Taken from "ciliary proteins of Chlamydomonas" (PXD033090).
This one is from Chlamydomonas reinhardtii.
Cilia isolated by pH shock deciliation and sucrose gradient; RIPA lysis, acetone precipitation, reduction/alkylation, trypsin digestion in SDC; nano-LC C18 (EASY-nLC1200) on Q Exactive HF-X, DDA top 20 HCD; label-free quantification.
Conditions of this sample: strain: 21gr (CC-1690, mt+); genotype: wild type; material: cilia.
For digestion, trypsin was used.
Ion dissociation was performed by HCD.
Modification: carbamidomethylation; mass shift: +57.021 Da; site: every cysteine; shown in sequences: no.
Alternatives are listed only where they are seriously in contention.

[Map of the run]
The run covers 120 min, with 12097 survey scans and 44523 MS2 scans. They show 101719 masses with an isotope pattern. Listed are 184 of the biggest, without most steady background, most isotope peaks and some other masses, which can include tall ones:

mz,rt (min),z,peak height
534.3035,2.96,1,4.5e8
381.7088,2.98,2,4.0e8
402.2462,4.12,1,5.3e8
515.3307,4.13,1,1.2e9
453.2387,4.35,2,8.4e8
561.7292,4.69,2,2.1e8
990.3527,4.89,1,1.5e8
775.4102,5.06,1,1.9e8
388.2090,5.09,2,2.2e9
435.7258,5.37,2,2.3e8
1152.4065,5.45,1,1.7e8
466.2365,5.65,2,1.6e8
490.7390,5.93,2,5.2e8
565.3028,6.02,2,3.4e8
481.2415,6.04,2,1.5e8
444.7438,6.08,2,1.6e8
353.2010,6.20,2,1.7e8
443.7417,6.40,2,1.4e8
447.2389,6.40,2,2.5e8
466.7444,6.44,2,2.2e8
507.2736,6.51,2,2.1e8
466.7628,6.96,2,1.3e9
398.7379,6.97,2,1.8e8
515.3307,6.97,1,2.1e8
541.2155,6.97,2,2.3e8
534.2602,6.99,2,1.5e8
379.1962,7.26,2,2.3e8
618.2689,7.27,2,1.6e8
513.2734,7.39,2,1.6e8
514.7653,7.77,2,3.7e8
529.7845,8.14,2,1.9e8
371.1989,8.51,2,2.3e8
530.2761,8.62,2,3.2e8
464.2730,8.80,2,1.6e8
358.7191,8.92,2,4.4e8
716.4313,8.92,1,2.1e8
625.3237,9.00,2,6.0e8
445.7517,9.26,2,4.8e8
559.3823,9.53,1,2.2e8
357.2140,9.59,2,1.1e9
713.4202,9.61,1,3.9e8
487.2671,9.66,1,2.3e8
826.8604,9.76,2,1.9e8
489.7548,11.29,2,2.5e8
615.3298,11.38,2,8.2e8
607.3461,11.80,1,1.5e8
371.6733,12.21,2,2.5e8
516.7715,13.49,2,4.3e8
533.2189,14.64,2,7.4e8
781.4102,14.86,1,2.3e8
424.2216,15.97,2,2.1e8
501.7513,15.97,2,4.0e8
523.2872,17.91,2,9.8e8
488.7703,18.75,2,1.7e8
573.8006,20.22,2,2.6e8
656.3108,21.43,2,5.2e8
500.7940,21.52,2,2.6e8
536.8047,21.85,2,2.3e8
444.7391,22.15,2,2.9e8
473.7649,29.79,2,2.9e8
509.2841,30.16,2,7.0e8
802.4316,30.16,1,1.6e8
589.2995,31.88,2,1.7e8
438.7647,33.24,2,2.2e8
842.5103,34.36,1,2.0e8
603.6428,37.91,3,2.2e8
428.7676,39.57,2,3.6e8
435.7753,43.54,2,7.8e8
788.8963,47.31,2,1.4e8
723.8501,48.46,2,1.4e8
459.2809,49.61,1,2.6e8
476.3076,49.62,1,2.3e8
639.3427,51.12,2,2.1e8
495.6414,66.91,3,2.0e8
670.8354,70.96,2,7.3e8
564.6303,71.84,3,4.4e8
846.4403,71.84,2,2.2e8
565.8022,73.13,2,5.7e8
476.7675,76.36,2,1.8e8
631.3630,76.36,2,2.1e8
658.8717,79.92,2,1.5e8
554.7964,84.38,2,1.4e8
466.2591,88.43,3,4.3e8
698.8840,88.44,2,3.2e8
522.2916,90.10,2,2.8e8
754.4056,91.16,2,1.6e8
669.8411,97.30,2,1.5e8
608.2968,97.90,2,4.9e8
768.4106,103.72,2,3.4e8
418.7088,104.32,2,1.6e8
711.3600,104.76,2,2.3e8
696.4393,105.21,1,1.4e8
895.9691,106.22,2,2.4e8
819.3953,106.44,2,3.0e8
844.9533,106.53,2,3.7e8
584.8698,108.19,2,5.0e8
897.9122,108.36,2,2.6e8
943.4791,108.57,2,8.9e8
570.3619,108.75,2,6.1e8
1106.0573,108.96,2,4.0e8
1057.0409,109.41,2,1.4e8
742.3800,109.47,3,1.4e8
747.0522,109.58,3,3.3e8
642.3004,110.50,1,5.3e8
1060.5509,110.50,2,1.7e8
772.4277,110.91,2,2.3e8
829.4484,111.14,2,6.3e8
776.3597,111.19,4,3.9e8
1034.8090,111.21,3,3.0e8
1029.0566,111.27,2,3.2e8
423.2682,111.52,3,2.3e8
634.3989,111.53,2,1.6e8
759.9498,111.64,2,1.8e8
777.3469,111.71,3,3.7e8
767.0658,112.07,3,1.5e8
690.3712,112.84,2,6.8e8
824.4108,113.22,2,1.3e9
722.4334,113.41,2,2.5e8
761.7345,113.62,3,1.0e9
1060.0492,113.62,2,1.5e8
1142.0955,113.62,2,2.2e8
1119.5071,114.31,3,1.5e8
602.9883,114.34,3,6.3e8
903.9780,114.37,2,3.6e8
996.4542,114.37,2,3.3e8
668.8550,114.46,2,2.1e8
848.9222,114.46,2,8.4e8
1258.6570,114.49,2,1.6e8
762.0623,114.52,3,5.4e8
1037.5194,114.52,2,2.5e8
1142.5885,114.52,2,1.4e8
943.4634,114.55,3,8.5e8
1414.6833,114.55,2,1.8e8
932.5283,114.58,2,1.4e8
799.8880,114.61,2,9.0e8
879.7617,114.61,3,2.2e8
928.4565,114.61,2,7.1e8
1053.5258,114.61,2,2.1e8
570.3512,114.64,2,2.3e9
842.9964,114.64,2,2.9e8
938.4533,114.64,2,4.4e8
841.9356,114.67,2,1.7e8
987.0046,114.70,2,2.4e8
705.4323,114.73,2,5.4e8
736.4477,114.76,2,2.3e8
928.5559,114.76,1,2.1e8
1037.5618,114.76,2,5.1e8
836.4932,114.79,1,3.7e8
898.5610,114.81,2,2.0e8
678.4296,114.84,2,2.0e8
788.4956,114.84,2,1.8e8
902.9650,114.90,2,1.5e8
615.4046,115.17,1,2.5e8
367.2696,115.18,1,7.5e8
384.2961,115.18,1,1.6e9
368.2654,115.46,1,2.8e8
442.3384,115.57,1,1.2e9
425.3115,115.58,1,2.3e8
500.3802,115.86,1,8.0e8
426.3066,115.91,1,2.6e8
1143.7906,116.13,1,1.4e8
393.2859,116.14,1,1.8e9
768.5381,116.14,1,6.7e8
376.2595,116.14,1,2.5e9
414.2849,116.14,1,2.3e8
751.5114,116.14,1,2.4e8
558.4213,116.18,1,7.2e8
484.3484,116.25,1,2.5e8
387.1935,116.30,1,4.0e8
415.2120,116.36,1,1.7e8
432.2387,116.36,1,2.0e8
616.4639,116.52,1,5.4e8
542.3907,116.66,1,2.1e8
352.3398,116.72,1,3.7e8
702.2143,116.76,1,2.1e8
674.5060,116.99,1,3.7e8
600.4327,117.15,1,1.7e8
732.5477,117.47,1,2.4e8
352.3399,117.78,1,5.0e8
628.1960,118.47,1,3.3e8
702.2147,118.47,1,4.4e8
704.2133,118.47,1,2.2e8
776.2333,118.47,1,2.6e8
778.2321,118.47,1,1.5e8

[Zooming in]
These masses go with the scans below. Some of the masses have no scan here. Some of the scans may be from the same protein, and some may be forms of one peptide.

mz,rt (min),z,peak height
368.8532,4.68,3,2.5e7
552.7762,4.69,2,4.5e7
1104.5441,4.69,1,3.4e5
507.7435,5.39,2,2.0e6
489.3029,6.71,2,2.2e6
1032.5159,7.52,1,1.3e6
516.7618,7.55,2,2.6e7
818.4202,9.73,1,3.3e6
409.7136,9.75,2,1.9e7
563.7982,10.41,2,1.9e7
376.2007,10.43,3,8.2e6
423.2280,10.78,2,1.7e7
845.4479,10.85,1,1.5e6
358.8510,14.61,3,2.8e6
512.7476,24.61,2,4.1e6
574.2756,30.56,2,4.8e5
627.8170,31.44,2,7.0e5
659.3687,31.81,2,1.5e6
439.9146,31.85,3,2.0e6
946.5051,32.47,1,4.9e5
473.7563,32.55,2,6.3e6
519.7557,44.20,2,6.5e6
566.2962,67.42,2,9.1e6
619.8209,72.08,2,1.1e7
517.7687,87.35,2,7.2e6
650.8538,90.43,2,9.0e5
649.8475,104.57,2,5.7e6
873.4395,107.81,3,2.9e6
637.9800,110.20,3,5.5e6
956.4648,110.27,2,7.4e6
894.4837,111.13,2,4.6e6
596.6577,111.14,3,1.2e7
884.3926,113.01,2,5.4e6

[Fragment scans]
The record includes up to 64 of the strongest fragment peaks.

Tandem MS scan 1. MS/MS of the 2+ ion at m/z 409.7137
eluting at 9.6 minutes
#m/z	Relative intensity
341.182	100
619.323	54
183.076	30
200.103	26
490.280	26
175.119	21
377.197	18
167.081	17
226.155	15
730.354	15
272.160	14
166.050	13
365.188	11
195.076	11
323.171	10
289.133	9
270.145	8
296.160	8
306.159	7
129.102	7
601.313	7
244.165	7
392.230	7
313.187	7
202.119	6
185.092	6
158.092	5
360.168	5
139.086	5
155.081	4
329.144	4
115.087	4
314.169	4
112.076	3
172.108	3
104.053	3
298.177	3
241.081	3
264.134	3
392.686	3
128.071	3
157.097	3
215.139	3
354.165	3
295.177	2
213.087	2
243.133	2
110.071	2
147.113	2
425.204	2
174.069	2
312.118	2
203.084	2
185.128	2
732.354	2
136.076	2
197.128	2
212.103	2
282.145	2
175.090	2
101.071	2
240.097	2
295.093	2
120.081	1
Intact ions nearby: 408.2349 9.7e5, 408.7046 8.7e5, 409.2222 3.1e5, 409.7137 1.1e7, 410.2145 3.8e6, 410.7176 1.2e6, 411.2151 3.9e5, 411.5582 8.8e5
Sequence: AQELAMR (0.99)
Protein: Outer dynein arm protein 1 (ODA1, A8JF70)
Marked peaks:
101.071 → imm Q
104.053 → imm M
158.092 → y1-NH3
172.108 → a2
175.090 → int(AM-CO)
175.119 → y1
183.076 → b2-NH3
185.128 → int(LA)
200.103 → b2
203.084 → int(AM)
215.139 → int(EL-CO)
243.133 → int(EL)
289.133 → y2-NH3
296.160 → int(ELA-H2O)
306.159 → y2
312.118 → b3-NH3
314.169 → int(ELA)
329.144 → b3
360.168 → y3-NH3
365.188 → y6-H2O++
377.197 → y3
425.204 → b4-NH3
490.280 → y4
601.313 → y5-H2O
619.323 → y5
730.354 → y6-NH3

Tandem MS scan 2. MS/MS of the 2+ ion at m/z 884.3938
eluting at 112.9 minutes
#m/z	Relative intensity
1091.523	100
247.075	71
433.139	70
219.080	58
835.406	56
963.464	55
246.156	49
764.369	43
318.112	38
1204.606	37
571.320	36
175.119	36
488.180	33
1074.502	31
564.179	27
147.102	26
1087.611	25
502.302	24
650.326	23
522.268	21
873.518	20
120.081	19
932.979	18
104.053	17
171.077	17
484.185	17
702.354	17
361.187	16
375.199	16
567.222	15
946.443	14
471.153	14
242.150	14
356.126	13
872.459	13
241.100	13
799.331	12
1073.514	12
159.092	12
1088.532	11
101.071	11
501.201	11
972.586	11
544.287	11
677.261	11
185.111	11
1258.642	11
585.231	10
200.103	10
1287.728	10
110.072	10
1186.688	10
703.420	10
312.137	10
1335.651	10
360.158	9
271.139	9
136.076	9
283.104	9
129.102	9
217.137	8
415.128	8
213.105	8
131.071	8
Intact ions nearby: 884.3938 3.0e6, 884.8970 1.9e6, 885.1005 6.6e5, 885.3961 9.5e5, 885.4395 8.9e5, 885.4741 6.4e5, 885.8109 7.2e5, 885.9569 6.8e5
Sequence: DMADMIQQANGAFEAR (0.99)
Protein: Outer dynein arm protein 1 (ODA1, A8JF70)
Marked peaks:
101.071 → imm Q
104.053 → imm M
120.081 → imm F
175.119 → y1
200.103 → int(QA)
219.080 → a2
242.150 → int(IQ)
246.156 → y2
247.075 → b2
318.112 → b3
360.158 → int(DMI)
375.199 → y3
415.128 → b4-H2O
433.139 → b4
522.268 → y4
564.179 → b5
650.326 → y6
677.261 → b6
764.369 → y7
835.406 → y8
946.443 → y9-NH3
963.464 → y9
1073.514 → y10-H2O
1074.502 → y10-NH3
1091.523 → y10
1204.606 → y11
1335.651 → y12

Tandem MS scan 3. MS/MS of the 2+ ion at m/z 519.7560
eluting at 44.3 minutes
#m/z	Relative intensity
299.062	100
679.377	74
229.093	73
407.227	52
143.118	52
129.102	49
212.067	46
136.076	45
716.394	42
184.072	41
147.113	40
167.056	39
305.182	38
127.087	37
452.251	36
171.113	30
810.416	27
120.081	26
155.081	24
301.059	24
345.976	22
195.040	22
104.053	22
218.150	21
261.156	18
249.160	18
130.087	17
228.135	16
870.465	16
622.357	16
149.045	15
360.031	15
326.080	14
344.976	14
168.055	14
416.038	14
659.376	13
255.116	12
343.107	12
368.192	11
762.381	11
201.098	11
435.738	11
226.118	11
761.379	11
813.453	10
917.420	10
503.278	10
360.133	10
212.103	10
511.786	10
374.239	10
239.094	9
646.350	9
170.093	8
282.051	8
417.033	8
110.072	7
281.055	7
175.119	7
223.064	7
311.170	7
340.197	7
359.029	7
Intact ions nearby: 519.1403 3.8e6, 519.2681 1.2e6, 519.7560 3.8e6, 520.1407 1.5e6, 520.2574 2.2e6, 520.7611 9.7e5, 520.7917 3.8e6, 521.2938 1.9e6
Sequence: NNMGGIFSAK (0.99)
Protein: Outer dynein arm protein 1 (ODA1, A8JF70)
Marked peaks:
104.053 → imm M
120.081 → imm F
129.102 → y1-H2O
130.087 → y1-NH3
147.113 → y1
201.098 → a2
212.067 → b2-NH3
218.150 → y2
228.135 → int(GGI)
229.093 → b2
305.182 → y3
340.197 → y7++
343.107 → b3-NH3
360.133 → b3
452.251 → y4
622.357 → y6
679.377 → y7
810.416 → y8

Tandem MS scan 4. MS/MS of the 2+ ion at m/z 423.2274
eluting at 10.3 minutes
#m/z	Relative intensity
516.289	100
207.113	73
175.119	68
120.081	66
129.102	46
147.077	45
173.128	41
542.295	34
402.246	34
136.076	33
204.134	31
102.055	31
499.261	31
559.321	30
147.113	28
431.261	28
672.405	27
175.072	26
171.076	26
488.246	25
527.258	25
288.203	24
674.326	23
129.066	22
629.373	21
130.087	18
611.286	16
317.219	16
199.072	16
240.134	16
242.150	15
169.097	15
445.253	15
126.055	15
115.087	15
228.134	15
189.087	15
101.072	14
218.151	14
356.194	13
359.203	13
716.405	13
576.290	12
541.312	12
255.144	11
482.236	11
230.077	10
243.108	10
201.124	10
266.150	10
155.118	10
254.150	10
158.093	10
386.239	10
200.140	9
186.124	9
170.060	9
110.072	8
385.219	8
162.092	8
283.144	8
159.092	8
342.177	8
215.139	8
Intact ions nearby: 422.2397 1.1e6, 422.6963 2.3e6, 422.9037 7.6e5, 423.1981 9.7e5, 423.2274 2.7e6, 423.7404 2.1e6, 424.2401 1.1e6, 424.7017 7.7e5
Sequence: ESINNLR (0.99)
Protein: Outer dynein arm protein 1 (ODA1, A8JF70)
Marked peaks:
102.055 → a1
158.093 → y1-NH3
175.119 → y1
189.087 → a2
199.072 → b2-H2O
288.203 → y2
342.177 → int(INN)
385.219 → y3-NH3
402.246 → y3
499.261 → y4-NH3
516.289 → y4
629.373 → y5
716.405 → y6
Likely co-fragmented peptide: SSLQNLGK (2+), giving y1 147.113, b2 175.072, y2 204.134, y3 317.219, y4 431.261, y5 559.321, y6 672.405

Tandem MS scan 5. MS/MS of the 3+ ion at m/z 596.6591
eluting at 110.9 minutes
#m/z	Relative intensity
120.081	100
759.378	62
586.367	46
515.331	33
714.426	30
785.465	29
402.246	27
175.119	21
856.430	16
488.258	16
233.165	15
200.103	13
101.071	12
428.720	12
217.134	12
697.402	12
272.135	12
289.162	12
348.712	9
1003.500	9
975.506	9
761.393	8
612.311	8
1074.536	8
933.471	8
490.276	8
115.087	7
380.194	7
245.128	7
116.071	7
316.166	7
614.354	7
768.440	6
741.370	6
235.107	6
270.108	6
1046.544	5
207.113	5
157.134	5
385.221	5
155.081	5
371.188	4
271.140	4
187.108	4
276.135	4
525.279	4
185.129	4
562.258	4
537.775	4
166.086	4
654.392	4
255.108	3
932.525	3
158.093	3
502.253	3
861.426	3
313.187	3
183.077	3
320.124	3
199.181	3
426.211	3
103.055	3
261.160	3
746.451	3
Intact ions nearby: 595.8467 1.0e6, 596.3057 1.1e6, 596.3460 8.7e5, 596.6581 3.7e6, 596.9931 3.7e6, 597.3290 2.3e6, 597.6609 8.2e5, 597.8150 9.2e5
Sequence: FSVRPGDPFAQALINR (0.99)
Protein: Outer dynein arm protein 1 (ODA1, A8JF70)
Marked peaks:
101.071 → imm Q
120.081 → imm F
155.081 → int(PG)
157.134 → int(AL-CO)
158.093 → y1-NH3
175.119 → y1
185.129 → int(AL)
187.108 → int(SV)
200.103 → int(AQ)
207.113 → a2
217.134 → int(PF-CO)
235.107 → b2
245.128 → int(PF)
270.108 → int(PGD)
271.140 → int(AQA)
272.135 → y2-NH3
289.162 → y2
313.187 → int(QAL)
316.166 → b3-H2O
371.188 → b7-H2O++
380.194 → b7++
385.221 → y3-NH3
402.246 → y3
426.211 → int(RPGD)
428.720 → b8++
490.276 → b4
502.253 → b9++
515.331 → y4
537.775 → b10++
586.367 → y5
697.402 → y6-NH3
714.426 → y6
741.370 → b7-H2O
759.378 → b7
768.440 → y7-NH3
785.465 → y7
856.430 → b8
932.525 → y8
975.506 → a9
1003.500 → b9
1046.544 → a10
1074.536 → b10

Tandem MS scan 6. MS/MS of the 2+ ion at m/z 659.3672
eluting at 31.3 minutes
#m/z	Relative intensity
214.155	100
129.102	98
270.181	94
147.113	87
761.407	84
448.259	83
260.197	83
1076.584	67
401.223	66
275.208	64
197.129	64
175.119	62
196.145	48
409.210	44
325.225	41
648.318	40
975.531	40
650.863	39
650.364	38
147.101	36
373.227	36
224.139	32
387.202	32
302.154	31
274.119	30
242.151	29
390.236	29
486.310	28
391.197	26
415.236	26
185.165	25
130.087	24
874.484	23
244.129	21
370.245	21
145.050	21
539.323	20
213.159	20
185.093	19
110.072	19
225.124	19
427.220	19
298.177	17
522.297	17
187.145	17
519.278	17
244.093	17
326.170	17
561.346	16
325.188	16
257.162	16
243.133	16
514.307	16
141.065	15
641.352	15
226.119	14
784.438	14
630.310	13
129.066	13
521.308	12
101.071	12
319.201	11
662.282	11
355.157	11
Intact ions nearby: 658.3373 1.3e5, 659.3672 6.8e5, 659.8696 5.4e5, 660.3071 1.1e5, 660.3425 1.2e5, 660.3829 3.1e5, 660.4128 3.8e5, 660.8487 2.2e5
Sequence: QLTTIIEEDKK (0.99)
Protein: Outer dynein arm protein 1 (ODA1, A8JF70)
Marked peaks:
101.071 → a1
129.102 → y1-H2O
130.087 → y1-NH3
147.113 → y1
214.155 → a2
224.139 → b2-H2O
225.124 → b2-NH3
242.151 → b2
275.208 → y2
325.188 → b3-H2O
326.170 → b3-NH3
390.236 → y3
427.220 → b4-NH3
519.278 → y4
539.323 → b5-H2O
630.310 → y5-H2O
648.318 → y5
650.364 → p-H2O++
650.863 → p-NH3++
761.407 → y6
874.484 → y7
975.531 → y8
1076.584 → y9

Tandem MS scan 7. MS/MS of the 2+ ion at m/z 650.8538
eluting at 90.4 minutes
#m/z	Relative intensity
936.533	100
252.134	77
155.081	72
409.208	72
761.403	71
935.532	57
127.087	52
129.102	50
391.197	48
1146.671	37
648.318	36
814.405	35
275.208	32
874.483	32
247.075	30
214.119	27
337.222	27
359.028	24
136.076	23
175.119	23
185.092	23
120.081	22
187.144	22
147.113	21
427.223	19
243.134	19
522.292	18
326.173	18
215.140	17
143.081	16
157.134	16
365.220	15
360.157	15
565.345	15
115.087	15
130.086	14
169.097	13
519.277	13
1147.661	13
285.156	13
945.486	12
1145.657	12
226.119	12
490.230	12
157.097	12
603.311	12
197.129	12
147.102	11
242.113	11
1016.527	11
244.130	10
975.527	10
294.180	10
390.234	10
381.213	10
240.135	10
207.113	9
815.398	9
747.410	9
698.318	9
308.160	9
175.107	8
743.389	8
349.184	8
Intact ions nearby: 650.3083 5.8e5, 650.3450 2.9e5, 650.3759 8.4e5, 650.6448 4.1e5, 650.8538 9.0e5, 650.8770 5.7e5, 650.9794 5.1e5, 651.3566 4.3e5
Against scan 6, this peptide measures about 17.03 Da lighter. Shared peaks include that scan's y1, y2, y3, y4, y5, y6, y7 and y8.
Sequence: [Gln->pyro-Glu]-QLTTIIEEDKK (0.99)
Protein: Outer dynein arm protein 1 (ODA1, A8JF70)
Marked peaks:
129.102 → y1-H2O
130.086 → y1-NH3
147.113 → y1
197.129 → a2
207.113 → b2-H2O
275.208 → y2
308.160 → b3-H2O
326.173 → b3
390.234 → y3
409.208 → b4-H2O
427.223 → b4
519.277 → y4
522.292 → b5-H2O
648.318 → y5
743.389 → y6-H2O
761.403 → y6
874.483 → y7
975.527 → y8
Likely co-fragmented peptide: GPPLPTATPPVPR (2+), giving b2 155.081, y1 175.119, b3 252.134, b4 365.220, y5 565.345, y9 935.532

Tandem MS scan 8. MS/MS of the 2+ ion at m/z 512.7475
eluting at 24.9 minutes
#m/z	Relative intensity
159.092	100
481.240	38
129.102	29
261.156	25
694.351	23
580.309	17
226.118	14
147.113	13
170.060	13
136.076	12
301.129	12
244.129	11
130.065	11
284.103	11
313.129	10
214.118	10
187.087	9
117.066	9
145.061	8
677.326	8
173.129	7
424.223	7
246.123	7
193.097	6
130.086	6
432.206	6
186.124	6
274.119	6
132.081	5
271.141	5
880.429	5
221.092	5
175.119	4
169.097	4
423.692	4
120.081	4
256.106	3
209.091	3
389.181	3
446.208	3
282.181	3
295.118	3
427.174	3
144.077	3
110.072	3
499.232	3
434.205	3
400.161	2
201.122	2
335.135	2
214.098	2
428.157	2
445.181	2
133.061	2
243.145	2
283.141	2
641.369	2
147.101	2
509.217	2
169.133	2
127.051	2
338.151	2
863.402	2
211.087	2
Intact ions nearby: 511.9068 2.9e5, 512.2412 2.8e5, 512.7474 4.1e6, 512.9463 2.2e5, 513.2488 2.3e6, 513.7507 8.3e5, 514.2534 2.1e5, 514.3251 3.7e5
Sequence: GSWNVGYNK (0.99)
Protein: Outer dynein arm protein 1 (ODA1, A8JF70)
Marked peaks:
117.066 → a2
127.051 → b2-H2O
129.102 → y1-H2O
130.086 → y1-NH3
136.076 → imm Y
145.061 → b2
147.113 → y1
159.092 → imm W
186.124 → int(NV-CO)
193.097 → int(GY-CO)
214.118 → int(NV)
221.092 → int(GY)
243.145 → y2-H2O
244.129 → y2-NH3
246.123 → int(SW-CO)
256.106 → int(SW-H2O)
261.156 → y2
271.141 → int(NVG)
274.119 → int(SW)
301.129 → int(WN)
313.129 → b3-H2O
335.135 → int(GYN)
424.223 → y3
427.174 → b4-H2O
428.157 → b4-NH3
432.206 → y7-NH3++
434.205 → int(NVGY)
445.181 → b4
481.240 → y4
580.309 → y5
677.326 → y6-NH3
694.351 → y6
863.402 → y7-NH3
880.429 → y7

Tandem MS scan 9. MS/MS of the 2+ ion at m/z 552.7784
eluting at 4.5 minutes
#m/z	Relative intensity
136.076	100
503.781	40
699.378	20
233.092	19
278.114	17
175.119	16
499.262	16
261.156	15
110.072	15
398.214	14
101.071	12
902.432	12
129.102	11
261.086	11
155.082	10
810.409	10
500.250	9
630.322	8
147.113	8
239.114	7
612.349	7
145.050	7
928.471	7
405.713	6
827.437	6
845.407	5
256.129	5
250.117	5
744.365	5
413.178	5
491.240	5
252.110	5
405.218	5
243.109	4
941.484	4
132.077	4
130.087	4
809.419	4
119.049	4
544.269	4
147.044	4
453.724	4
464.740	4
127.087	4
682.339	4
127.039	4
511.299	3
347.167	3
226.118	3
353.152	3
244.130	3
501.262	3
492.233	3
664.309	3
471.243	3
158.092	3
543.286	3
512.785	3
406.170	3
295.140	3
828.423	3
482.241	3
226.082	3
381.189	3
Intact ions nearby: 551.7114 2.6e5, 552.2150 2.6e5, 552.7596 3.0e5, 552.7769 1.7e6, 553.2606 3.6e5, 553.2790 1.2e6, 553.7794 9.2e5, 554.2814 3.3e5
Sequence: YNQSITHNK (0.99)
Protein: Outer dynein arm protein 1 (ODA1, A8JF70)
Marked peaks:
101.071 → imm Q
110.072 → imm H
129.102 → y1-H2O
130.087 → y1-NH3
136.076 → imm Y
147.113 → y1
239.114 → int(TH)
243.109 → int(NQ)
244.130 → y2-NH3
250.117 → a2
252.110 → int(HN)
261.086 → b2-NH3
261.156 → y2
278.114 → b2
381.189 → y3-NH3
398.214 → y3
405.218 → y7-H2O++
405.713 → y7-NH3++
406.170 → b3
471.243 → y8++
482.241 → y4-NH3
499.262 → y4
612.349 → y5
699.378 → y6
809.419 → y7-H2O
810.409 → y7-NH3
827.437 → y7
941.484 → y8

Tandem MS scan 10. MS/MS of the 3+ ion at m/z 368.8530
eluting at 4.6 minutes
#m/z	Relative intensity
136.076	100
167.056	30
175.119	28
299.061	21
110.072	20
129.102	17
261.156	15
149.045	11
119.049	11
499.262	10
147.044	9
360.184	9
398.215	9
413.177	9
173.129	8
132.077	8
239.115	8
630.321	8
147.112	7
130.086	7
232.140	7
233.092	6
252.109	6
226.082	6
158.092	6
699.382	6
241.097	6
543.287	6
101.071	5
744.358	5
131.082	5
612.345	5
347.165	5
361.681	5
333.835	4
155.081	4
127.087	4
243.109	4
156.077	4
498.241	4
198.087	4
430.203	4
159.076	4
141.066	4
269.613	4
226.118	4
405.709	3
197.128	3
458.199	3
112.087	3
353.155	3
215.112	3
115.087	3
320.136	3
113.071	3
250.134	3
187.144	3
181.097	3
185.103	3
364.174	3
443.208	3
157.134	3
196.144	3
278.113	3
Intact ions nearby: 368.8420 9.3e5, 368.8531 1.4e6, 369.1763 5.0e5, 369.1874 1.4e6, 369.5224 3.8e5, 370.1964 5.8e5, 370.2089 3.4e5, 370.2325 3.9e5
The same neutral mass as scan 9, in a different charge state and at about the same time. Shared peaks include scan 9's b2, y1, y2, y3, y4, y5 and y6.
Sequence: YNQSITHNK (0.99)
Protein: Outer dynein arm protein 1 (ODA1, A8JF70)
Marked peaks:
101.071 → imm Q
110.072 → imm H
129.102 → y1-H2O
130.086 → y1-NH3
131.082 → y2++
136.076 → imm Y
147.112 → y1
250.134 → y4++
261.156 → y2
278.113 → b2
353.155 → int(THN)
398.215 → y3
405.709 → y7-NH3++
499.262 → y4
612.345 → y5
699.382 → y6

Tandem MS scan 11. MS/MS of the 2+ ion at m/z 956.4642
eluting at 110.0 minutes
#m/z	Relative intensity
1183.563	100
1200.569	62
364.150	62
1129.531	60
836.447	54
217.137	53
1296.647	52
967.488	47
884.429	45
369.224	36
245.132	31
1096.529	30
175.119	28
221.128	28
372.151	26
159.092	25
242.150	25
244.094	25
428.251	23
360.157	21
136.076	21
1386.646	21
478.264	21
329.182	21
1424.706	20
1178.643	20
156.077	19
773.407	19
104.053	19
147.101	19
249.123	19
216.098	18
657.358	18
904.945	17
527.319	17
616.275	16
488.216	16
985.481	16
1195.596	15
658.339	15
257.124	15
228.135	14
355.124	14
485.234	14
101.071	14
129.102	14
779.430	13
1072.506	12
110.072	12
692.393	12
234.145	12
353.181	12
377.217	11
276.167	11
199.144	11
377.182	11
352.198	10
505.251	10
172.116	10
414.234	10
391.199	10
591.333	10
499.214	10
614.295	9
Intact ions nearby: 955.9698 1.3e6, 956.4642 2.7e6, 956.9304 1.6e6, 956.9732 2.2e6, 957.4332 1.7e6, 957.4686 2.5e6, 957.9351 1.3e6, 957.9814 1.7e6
Sequence: MLDQQLSEMGSTLTTTR (0.99)
Protein: Outer dynein arm protein 1 (ODA1, A8JF70)
Marked peaks:
101.071 → imm Q
104.053 → imm M
175.119 → y1
217.137 → a2
245.132 → b2
276.167 → y2
329.182 → int(QLS)
360.157 → b3
372.151 → int(DQQ)
377.217 → y3
478.264 → y4
485.234 → int(LDQQ)
488.216 → b4
616.275 → b5
692.393 → y6
779.430 → y7
836.447 → y8
967.488 → y9
1096.529 → y10
1183.563 → y11
1296.647 → y12
1424.706 → y13
Likely co-fragmented peptide: TFDYWAGSTPEGMTPPR (2+), giving b2 249.123, b3 364.150, y3 369.224, y6 658.339, y8 884.429, y9 985.481, y10 1072.506, y11 1129.531, y12 1200.569, y13 1386.646

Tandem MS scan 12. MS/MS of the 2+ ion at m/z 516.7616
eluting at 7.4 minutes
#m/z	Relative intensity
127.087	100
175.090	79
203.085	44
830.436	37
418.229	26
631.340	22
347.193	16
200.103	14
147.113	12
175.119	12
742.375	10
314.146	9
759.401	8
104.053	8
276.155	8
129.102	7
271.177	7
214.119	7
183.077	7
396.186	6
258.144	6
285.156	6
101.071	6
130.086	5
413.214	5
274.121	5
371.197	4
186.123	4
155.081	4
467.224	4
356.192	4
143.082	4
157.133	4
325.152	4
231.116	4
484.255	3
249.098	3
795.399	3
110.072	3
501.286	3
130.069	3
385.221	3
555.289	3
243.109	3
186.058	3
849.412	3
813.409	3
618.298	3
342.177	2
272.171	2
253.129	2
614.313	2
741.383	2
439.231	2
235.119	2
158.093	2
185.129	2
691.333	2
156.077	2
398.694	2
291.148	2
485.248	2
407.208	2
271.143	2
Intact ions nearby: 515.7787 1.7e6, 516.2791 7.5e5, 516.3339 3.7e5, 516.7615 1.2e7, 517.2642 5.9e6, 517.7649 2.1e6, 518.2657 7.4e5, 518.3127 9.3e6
Sequence: AMAQNVAAEK (0.99)
Protein: Outer dynein arm protein 1 (ODA1, A8JF70)
Marked peaks:
101.071 → imm Q
104.053 → imm M
129.102 → y1-H2O
130.086 → y1-NH3
143.082 → int(AA)
147.113 → y1
175.090 → a2
186.123 → int(NV-CO)
200.103 → int(AQ)
203.085 → b2
214.119 → int(NV)
243.109 → int(QN)
258.144 → y2-H2O
274.121 → b3
276.155 → y2
285.156 → int(NVA)
314.146 → int(AQN)
342.177 → int(QNV)
347.193 → y3
356.192 → int(NVAA)
371.197 → y7-H2O++
407.208 → y8-NH3++
413.214 → int(AQNV)
418.229 → y4
614.313 → y6-NH3
631.340 → y6
741.383 → y7-H2O
742.375 → y7-NH3
759.401 → y7
813.409 → y8-NH3
830.436 → y8

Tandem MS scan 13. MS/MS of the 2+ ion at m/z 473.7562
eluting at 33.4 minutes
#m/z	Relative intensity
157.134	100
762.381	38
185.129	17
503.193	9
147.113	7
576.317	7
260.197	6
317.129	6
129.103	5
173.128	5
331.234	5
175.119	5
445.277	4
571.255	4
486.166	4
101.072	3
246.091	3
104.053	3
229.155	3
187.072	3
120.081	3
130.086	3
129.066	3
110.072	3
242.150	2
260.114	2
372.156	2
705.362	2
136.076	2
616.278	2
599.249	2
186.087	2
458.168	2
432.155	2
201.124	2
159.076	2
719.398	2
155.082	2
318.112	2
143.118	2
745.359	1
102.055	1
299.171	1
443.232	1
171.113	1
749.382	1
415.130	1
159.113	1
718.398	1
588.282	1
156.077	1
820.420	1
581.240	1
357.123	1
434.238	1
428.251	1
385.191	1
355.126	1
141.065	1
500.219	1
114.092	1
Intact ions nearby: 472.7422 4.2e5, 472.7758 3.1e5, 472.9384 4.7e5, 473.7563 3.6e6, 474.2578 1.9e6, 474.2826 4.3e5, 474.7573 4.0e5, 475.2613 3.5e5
Sequence: AIGEMNALK (0.99)
Protein: Outer dynein arm protein 1 (ODA1, A8JF70)
Marked peaks:
102.055 → imm E
104.053 → imm M
129.103 → y1-H2O
130.086 → y1-NH3
143.118 → int(IG-CO)
147.113 → y1
157.134 → a2
159.076 → int(GE-CO)
171.113 → int(IG)
185.129 → b2
186.087 → int(NA)
187.072 → int(GE)
242.150 → b3
246.091 → int(MN)
260.197 → y2
299.171 → int(NAL)
317.129 → int(MNA)
318.112 → int(GEM)
331.234 → y3
428.251 → y4-NH3
432.155 → int(GEMN)
445.277 → y4
576.317 → y5
588.282 → a6
599.249 → b6-NH3
616.278 → b6
705.362 → y6
745.359 → y7-NH3
762.381 → y7

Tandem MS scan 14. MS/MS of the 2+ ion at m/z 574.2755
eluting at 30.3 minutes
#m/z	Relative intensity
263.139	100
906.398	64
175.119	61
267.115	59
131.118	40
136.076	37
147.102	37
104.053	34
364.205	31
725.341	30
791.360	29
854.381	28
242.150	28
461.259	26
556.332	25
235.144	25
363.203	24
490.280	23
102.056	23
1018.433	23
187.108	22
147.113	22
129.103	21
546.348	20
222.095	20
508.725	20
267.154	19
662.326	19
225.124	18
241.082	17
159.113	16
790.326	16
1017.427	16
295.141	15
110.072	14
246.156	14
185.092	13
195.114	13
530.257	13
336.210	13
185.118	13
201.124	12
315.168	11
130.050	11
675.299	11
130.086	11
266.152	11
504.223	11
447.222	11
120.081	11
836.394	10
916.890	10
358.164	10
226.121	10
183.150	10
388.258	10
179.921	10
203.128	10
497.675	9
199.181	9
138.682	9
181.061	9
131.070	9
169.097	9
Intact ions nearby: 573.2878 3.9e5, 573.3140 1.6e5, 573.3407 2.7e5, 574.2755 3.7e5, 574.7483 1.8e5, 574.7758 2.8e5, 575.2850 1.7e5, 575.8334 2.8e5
Sequence: LQDEGDMLAR (0.99)
Protein: Outer dynein arm protein 1 (ODA1, A8JF70)
Marked peaks:
102.056 → imm E
104.053 → imm M
175.119 → y1
225.124 → b2-NH3
242.150 → b2
246.156 → y2
490.280 → y4
508.725 → y9-H2O++
662.326 → y6
906.398 → y8
1017.427 → y9-NH3

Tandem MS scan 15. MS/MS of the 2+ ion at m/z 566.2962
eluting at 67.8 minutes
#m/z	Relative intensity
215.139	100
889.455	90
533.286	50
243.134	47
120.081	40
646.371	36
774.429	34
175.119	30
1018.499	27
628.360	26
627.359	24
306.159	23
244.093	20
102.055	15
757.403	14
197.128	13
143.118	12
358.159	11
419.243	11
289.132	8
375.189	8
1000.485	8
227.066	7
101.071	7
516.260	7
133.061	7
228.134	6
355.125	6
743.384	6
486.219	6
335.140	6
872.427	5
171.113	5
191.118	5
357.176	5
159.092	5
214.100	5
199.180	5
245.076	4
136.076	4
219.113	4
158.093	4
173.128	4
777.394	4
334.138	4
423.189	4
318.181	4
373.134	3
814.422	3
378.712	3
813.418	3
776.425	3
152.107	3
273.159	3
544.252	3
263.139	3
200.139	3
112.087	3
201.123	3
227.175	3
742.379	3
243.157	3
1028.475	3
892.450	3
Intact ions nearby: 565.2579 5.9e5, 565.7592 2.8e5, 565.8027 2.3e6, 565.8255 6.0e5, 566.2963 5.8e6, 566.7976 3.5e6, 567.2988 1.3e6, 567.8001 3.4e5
Sequence: LEDQINIMR (0.99)
Protein: Outer dynein arm protein 1 (ODA1, A8JF70)
Marked peaks:
101.071 → imm Q
102.055 → imm E
112.087 → imm R-NH3
158.093 → y1-NH3
175.119 → y1
200.139 → int(IN-CO)
215.139 → a2
227.066 → int(ED-H2O)
228.134 → int(IN)
243.134 → b2
244.093 → int(DQ)
245.076 → int(ED)
289.132 → y2-NH3
306.159 → y2
355.125 → int(EDQ-H2O)
357.176 → int(DQI)
358.159 → b3
373.134 → int(EDQ)
419.243 → y3
486.219 → b4
516.260 → y4-NH3
533.286 → y4
646.371 → y5
757.403 → y6-NH3
774.429 → y6
872.427 → y7-NH3
889.455 → y7
1000.485 → y8-H2O
1018.499 → y8

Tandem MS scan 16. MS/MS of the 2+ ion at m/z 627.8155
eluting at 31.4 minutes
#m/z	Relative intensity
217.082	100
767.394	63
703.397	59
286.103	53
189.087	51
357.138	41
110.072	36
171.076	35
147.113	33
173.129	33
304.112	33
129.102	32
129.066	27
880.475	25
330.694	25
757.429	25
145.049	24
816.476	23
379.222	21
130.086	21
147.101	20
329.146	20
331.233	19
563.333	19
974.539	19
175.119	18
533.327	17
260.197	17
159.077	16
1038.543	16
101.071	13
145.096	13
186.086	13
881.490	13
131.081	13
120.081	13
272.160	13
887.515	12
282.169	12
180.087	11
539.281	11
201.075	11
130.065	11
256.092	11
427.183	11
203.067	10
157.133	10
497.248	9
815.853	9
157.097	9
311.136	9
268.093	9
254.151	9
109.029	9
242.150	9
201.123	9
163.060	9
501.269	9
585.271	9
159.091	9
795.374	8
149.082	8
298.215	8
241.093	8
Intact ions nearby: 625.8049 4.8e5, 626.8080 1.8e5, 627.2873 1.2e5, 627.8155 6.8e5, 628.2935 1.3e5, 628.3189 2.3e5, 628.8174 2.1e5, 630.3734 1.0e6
Sequence: TDSALSM[Oxidation]TTALK (0.99)
Protein: Outer dynein arm protein 1 (ODA1, A8JF70)
Marked peaks:
129.102 → y1-H2O
130.086 → y1-NH3
147.113 → y1
189.087 → a2
217.082 → b2
254.151 → int(SAL-H2O)
260.197 → y2
272.160 → int(SAL)
286.103 → b3-H2O
304.112 → b3
331.233 → y3
357.138 → b4-H2O
533.327 → y5
703.397 → y7-CH4SO
767.394 → y7
816.476 → y8-CH4SO
880.475 → y8
887.515 → y9-CH4SO
1038.543 → y10

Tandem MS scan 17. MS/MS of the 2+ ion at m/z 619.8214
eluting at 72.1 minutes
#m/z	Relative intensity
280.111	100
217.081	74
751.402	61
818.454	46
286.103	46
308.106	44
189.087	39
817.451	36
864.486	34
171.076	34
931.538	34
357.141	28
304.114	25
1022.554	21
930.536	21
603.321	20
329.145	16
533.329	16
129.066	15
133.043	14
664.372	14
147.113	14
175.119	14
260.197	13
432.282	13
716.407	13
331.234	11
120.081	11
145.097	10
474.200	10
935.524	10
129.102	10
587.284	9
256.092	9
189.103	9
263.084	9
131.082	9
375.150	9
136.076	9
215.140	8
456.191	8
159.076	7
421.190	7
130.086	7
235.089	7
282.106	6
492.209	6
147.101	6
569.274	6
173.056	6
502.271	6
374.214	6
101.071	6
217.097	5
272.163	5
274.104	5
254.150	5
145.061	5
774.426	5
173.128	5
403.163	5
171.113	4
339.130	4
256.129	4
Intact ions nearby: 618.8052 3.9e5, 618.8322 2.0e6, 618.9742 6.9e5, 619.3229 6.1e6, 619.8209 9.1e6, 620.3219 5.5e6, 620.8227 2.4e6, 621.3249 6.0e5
Relative to scan 16, this peptide measures about 15.99 Da lighter. Shared peaks include scan 16's b2, b3, y1, y2, y3 and y5. Shifted by that mass: scan 16's y7 to 751.402, y8 to 864.486, y10 to 1022.554.
Sequence: TDSALSMTTALK (0.99)
Protein: Outer dynein arm protein 1 (ODA1, A8JF70)
Marked peaks:
129.102 → y1-H2O
130.086 → y1-NH3
131.082 → int(SA-CO)
147.113 → y1
159.076 → int(SA)
189.087 → a2
217.081 → b2
254.150 → int(SAL-H2O)
256.092 → int(DSA-H2O)
260.197 → y2
272.163 → int(SAL)
274.104 → int(DSA)
286.103 → b3-H2O
304.114 → b3
331.234 → y3
357.141 → b4-H2O
375.150 → b4
432.282 → y4
533.329 → y5
664.372 → y6
751.402 → y7
864.486 → y8
935.524 → y9
1022.554 → y10

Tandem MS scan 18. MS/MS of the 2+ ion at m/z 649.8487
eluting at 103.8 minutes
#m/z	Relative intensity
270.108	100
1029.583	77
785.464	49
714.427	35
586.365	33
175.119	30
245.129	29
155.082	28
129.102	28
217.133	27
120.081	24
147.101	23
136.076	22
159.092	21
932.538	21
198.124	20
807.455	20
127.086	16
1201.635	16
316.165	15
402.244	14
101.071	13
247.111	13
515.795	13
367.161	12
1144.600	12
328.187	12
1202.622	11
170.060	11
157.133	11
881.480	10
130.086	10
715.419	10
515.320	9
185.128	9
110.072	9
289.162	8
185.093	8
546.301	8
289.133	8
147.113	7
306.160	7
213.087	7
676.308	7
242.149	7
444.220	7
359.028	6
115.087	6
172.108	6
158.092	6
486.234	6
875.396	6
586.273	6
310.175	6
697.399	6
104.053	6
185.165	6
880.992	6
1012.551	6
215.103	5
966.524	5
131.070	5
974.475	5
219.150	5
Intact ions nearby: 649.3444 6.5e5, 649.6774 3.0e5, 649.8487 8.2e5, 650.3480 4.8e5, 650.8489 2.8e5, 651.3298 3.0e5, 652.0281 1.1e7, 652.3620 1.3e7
Relative to scan 5, this peptide measures about 489.27 Da lighter. Shared peaks include scan 5's y1, y2, y3, y5, y6, y7 and y8. Shifted by that mass: scan 5's b7 to 270.108 (b3 here), b8 to 367.161 (b4 here).
Sequence: PGDPFAQALINR (0.99)
Protein: Outer dynein arm protein 1 (ODA1, A8JF70)
Marked peaks:
101.071 → imm Q
120.081 → imm F
127.086 → a2
155.082 → b2
157.133 → int(AL-CO)
158.092 → y1-NH3
175.119 → y1
185.093 → int(DP-CO)
185.128 → int(AL)
213.087 → int(DP)
217.133 → int(PF-CO)
245.129 → int(PF)
270.108 → b3
289.162 → y2
316.165 → int(PFA)
367.161 → b4
402.244 → y3
586.365 → y5
697.399 → y6-NH3
714.427 → y6
785.464 → y7
932.538 → y8
1012.551 → y9-NH3
1029.583 → y9
1144.600 → y10
1201.635 → y11

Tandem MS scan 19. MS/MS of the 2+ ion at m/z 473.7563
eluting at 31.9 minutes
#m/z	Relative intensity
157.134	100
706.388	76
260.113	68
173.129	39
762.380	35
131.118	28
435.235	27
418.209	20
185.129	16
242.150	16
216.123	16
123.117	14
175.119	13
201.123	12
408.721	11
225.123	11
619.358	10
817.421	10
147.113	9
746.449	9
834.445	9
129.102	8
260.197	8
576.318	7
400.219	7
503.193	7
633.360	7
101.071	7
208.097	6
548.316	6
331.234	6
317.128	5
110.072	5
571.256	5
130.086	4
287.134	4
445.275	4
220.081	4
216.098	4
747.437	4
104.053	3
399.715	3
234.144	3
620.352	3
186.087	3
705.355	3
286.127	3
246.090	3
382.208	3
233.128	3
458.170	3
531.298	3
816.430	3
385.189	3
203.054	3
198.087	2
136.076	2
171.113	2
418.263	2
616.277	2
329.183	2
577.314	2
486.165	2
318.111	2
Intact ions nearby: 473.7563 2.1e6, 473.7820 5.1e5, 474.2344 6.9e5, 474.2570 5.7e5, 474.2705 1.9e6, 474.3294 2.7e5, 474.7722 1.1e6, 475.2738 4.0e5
Same precursor as scan 13, but 2 min earlier. The peaks in common include scan 13's b6, y1, y2, y3, y4, y5, y6 and y7.
Sequence: AIGEMNALK (0.99)
Protein: Outer dynein arm protein 1 (ODA1, A8JF70)
Marked peaks:
104.053 → imm M
129.102 → y1-H2O
130.086 → y1-NH3
147.113 → y1
157.134 → a2
185.129 → b2
242.150 → b3
260.197 → y2
317.128 → int(MNA)
318.111 → int(GEM)
331.234 → y3
445.275 → y4
576.318 → y5
616.277 → b6
705.355 → y6
762.380 → y7
Likely co-fragmented peptide: IQSALPYR (2+), giving y1 175.119, b3 329.183, b4 400.219, y3 435.235, y4 548.316, y5 619.358, y6 706.388, y7 834.445

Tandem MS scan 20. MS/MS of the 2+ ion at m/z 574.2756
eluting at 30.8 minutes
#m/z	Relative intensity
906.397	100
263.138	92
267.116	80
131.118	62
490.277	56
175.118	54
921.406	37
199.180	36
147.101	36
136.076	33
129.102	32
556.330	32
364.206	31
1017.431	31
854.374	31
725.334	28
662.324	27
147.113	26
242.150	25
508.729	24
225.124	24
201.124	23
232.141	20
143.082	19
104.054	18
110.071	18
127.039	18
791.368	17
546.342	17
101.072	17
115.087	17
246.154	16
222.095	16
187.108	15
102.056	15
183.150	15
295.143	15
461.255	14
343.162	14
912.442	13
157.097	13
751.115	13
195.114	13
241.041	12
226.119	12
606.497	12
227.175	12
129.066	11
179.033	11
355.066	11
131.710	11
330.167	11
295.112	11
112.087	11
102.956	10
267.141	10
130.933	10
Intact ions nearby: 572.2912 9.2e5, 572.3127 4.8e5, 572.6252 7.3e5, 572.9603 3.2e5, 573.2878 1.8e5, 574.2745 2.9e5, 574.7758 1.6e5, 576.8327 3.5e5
The same precursor as scan 14. The peaks in common include scan 14's b2, y1, y2, y4, y6 and y8.
Sequence: LQDEGDMLAR (0.99)
Protein: Outer dynein arm protein 1 (ODA1, A8JF70)
Marked peaks:
101.072 → imm Q
102.056 → imm E
104.054 → imm M
112.087 → imm R-NH3
175.118 → y1
225.124 → b2-NH3
242.150 → b2
246.154 → y2
490.277 → y4
508.729 → y9-H2O++
662.324 → y6
791.368 → y7
906.397 → y8
1017.431 → y9-NH3

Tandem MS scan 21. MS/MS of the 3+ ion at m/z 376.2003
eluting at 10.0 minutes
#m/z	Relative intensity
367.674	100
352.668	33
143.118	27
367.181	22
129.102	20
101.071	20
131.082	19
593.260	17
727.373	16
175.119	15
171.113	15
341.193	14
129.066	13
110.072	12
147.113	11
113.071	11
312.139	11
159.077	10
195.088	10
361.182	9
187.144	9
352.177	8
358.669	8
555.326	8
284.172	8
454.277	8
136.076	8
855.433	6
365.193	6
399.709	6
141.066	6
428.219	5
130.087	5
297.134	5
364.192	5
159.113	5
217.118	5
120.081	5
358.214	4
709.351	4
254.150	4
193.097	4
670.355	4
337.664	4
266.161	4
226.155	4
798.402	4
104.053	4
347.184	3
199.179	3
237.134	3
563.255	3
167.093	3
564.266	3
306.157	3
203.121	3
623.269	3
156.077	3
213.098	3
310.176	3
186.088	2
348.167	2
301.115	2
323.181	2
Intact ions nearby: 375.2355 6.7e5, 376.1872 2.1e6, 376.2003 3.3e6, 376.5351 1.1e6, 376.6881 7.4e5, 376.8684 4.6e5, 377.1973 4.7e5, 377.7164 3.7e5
Sequence: GTLGAGDTLGHK (0.99)
Protein: Outer dynein arm protein 1 (ODA1, A8JF70)
Marked peaks:
110.072 → imm H
129.102 → y1-H2O
130.087 → y1-NH3
131.082 → a2
141.066 → b2-H2O
147.113 → y1
159.077 → b2
186.088 → int(GAG)
254.150 → b3-H2O
266.161 → y2-H2O
284.172 → y2
301.115 → int(GAGD)
323.181 → y3-H2O
341.193 → y3
364.192 → y7++
399.709 → y8++
428.219 → y9++
454.277 → y4
555.326 → y5
670.355 → y6
727.373 → y7
855.433 → y9

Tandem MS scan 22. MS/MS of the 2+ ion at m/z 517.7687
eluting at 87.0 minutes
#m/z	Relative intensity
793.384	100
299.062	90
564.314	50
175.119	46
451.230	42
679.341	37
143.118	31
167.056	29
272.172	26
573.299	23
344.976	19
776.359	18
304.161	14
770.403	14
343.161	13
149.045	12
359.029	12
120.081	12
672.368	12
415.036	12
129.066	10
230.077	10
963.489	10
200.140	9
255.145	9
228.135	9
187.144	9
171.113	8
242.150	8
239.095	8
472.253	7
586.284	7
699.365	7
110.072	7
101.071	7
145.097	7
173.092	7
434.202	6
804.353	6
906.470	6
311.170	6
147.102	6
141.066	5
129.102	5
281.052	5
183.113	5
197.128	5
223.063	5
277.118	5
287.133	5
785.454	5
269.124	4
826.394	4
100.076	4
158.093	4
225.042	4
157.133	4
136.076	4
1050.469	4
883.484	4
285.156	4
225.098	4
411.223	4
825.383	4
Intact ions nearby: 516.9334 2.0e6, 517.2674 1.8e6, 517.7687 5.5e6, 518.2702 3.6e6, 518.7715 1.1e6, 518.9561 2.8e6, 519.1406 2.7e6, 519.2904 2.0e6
Sequence: AGINDLFER (0.99)
Protein: Outer dynein arm protein 1 (ODA1, A8JF70)
Marked peaks:
101.071 → a2
120.081 → imm F
129.066 → b2
143.118 → int(GI-CO)
158.093 → y1-NH3
171.113 → int(GI)
175.119 → y1
200.140 → int(IN-CO)
228.135 → int(IN)
230.077 → int(ND)
242.150 → b3
277.118 → int(FE)
285.156 → int(GIN)
287.133 → y2-NH3
304.161 → y2
343.161 → int(IND)
434.202 → y3-NH3
451.230 → y3
564.314 → y4
679.341 → y5
776.359 → y6-NH3
793.384 → y6
906.470 → y7
963.489 → y8

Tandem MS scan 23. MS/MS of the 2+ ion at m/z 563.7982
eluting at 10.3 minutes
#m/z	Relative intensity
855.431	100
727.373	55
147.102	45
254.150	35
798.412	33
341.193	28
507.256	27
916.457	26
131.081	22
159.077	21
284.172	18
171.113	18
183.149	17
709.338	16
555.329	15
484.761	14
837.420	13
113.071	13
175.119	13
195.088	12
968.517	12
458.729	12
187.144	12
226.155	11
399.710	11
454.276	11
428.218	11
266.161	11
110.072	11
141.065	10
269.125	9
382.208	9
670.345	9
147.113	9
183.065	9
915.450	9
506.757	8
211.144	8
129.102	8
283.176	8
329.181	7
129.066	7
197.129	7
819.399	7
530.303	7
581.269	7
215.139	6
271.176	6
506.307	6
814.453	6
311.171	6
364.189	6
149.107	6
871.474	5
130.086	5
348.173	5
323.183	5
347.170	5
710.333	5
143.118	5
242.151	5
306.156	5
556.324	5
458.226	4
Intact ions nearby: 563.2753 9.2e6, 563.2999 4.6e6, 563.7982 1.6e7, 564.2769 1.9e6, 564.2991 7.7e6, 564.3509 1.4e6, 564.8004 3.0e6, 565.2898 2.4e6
Same neutral mass as scan 21, at another charge and at about the same time. Recurring here: that scan's y4, y5, y6, y7, y7++, y8++, y9 and y9++.
Sequence: GTLGAGDTLGHK (0.99)
Protein: Outer dynein arm protein 1 (ODA1, A8JF70)
Marked peaks:
110.072 → imm H
129.066 → int(GA)
129.102 → y1-H2O
130.086 → y1-NH3
131.081 → a2
141.065 → b2-H2O
143.118 → int(LG-CO)
147.113 → y1
159.077 → b2
171.113 → int(LG)
187.144 → int(TL-CO)
195.088 → int(GH)
197.129 → int(TL-H2O)
215.139 → int(TL)
242.151 → int(LGA)
254.150 → b3-H2O
266.161 → y2-H2O
284.172 → y2
311.171 → b4-H2O
323.183 → y3-H2O
329.181 → b4
341.193 → y3
364.189 → y7++
382.208 → b5-H2O
399.710 → y8++
428.218 → y9++
454.276 → y4
484.761 → y10++
555.329 → y5
670.345 → y6
727.373 → y7
798.412 → y8
837.420 → y9-H2O
855.431 → y9
968.517 → y10

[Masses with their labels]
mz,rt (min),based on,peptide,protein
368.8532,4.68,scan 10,YNQSITHNK,ODA1
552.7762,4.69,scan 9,YNQSITHNK,ODA1
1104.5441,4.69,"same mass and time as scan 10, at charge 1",YNQSITHNK,ODA1
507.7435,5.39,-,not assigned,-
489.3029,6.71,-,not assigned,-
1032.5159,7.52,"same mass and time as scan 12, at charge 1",AMAQNVAAEK,ODA1
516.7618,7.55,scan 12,AMAQNVAAEK,ODA1
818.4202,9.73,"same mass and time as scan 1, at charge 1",AQELAMR,ODA1
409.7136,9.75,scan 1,AQELAMR,ODA1
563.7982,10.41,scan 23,GTLGAGDTLGHK,ODA1
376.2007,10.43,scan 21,GTLGAGDTLGHK,ODA1
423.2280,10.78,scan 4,ESINNLR,ODA1
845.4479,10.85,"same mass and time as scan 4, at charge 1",ESINNLR,ODA1
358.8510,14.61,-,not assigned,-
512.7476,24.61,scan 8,GSWNVGYNK,ODA1
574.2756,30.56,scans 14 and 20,LQDEGDMLAR,ODA1
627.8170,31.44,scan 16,TDSALSM[Oxidation]TTALK,ODA1
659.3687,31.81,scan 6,QLTTIIEEDKK,ODA1
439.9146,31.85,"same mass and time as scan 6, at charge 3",QLTTIIEEDKK,ODA1
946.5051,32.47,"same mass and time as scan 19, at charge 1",AIGEMNALK,ODA1
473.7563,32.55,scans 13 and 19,AIGEMNALK,ODA1
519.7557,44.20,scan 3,NNMGGIFSAK,ODA1
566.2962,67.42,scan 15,LEDQINIMR,ODA1
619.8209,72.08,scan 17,TDSALSMTTALK,ODA1
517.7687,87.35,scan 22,AGINDLFER,ODA1
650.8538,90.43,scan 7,[Gln->pyro-Glu]-QLTTIIEEDKK,ODA1
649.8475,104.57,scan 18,PGDPFAQALINR,ODA1
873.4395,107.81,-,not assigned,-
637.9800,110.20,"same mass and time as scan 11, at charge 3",MLDQQLSEMGSTLTTTR,ODA1
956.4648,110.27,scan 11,MLDQQLSEMGSTLTTTR,ODA1
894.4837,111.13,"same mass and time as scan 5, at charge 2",FSVRPGDPFAQALINR,ODA1
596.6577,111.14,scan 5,FSVRPGDPFAQALINR,ODA1
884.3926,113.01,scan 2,DMADMIQQANGAFEAR,ODA1

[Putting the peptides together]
- Scans 1, 2, 3, 4, 5, 6, 7, 8, 9, 10, 11, 12, 13, 14, 15, 16, 17, 18, 19, 20, 21, 22 and 23: 17 peptides of Outer dynein arm protein 1 (ODA1, A8JF70). These scans cover residues 19-30, 60-85, 96-122, 146-154, 158-164, 187-202, 205-213, 229-239, 246-252, 277-295, 346-354 and 396-416 of its 552 residues.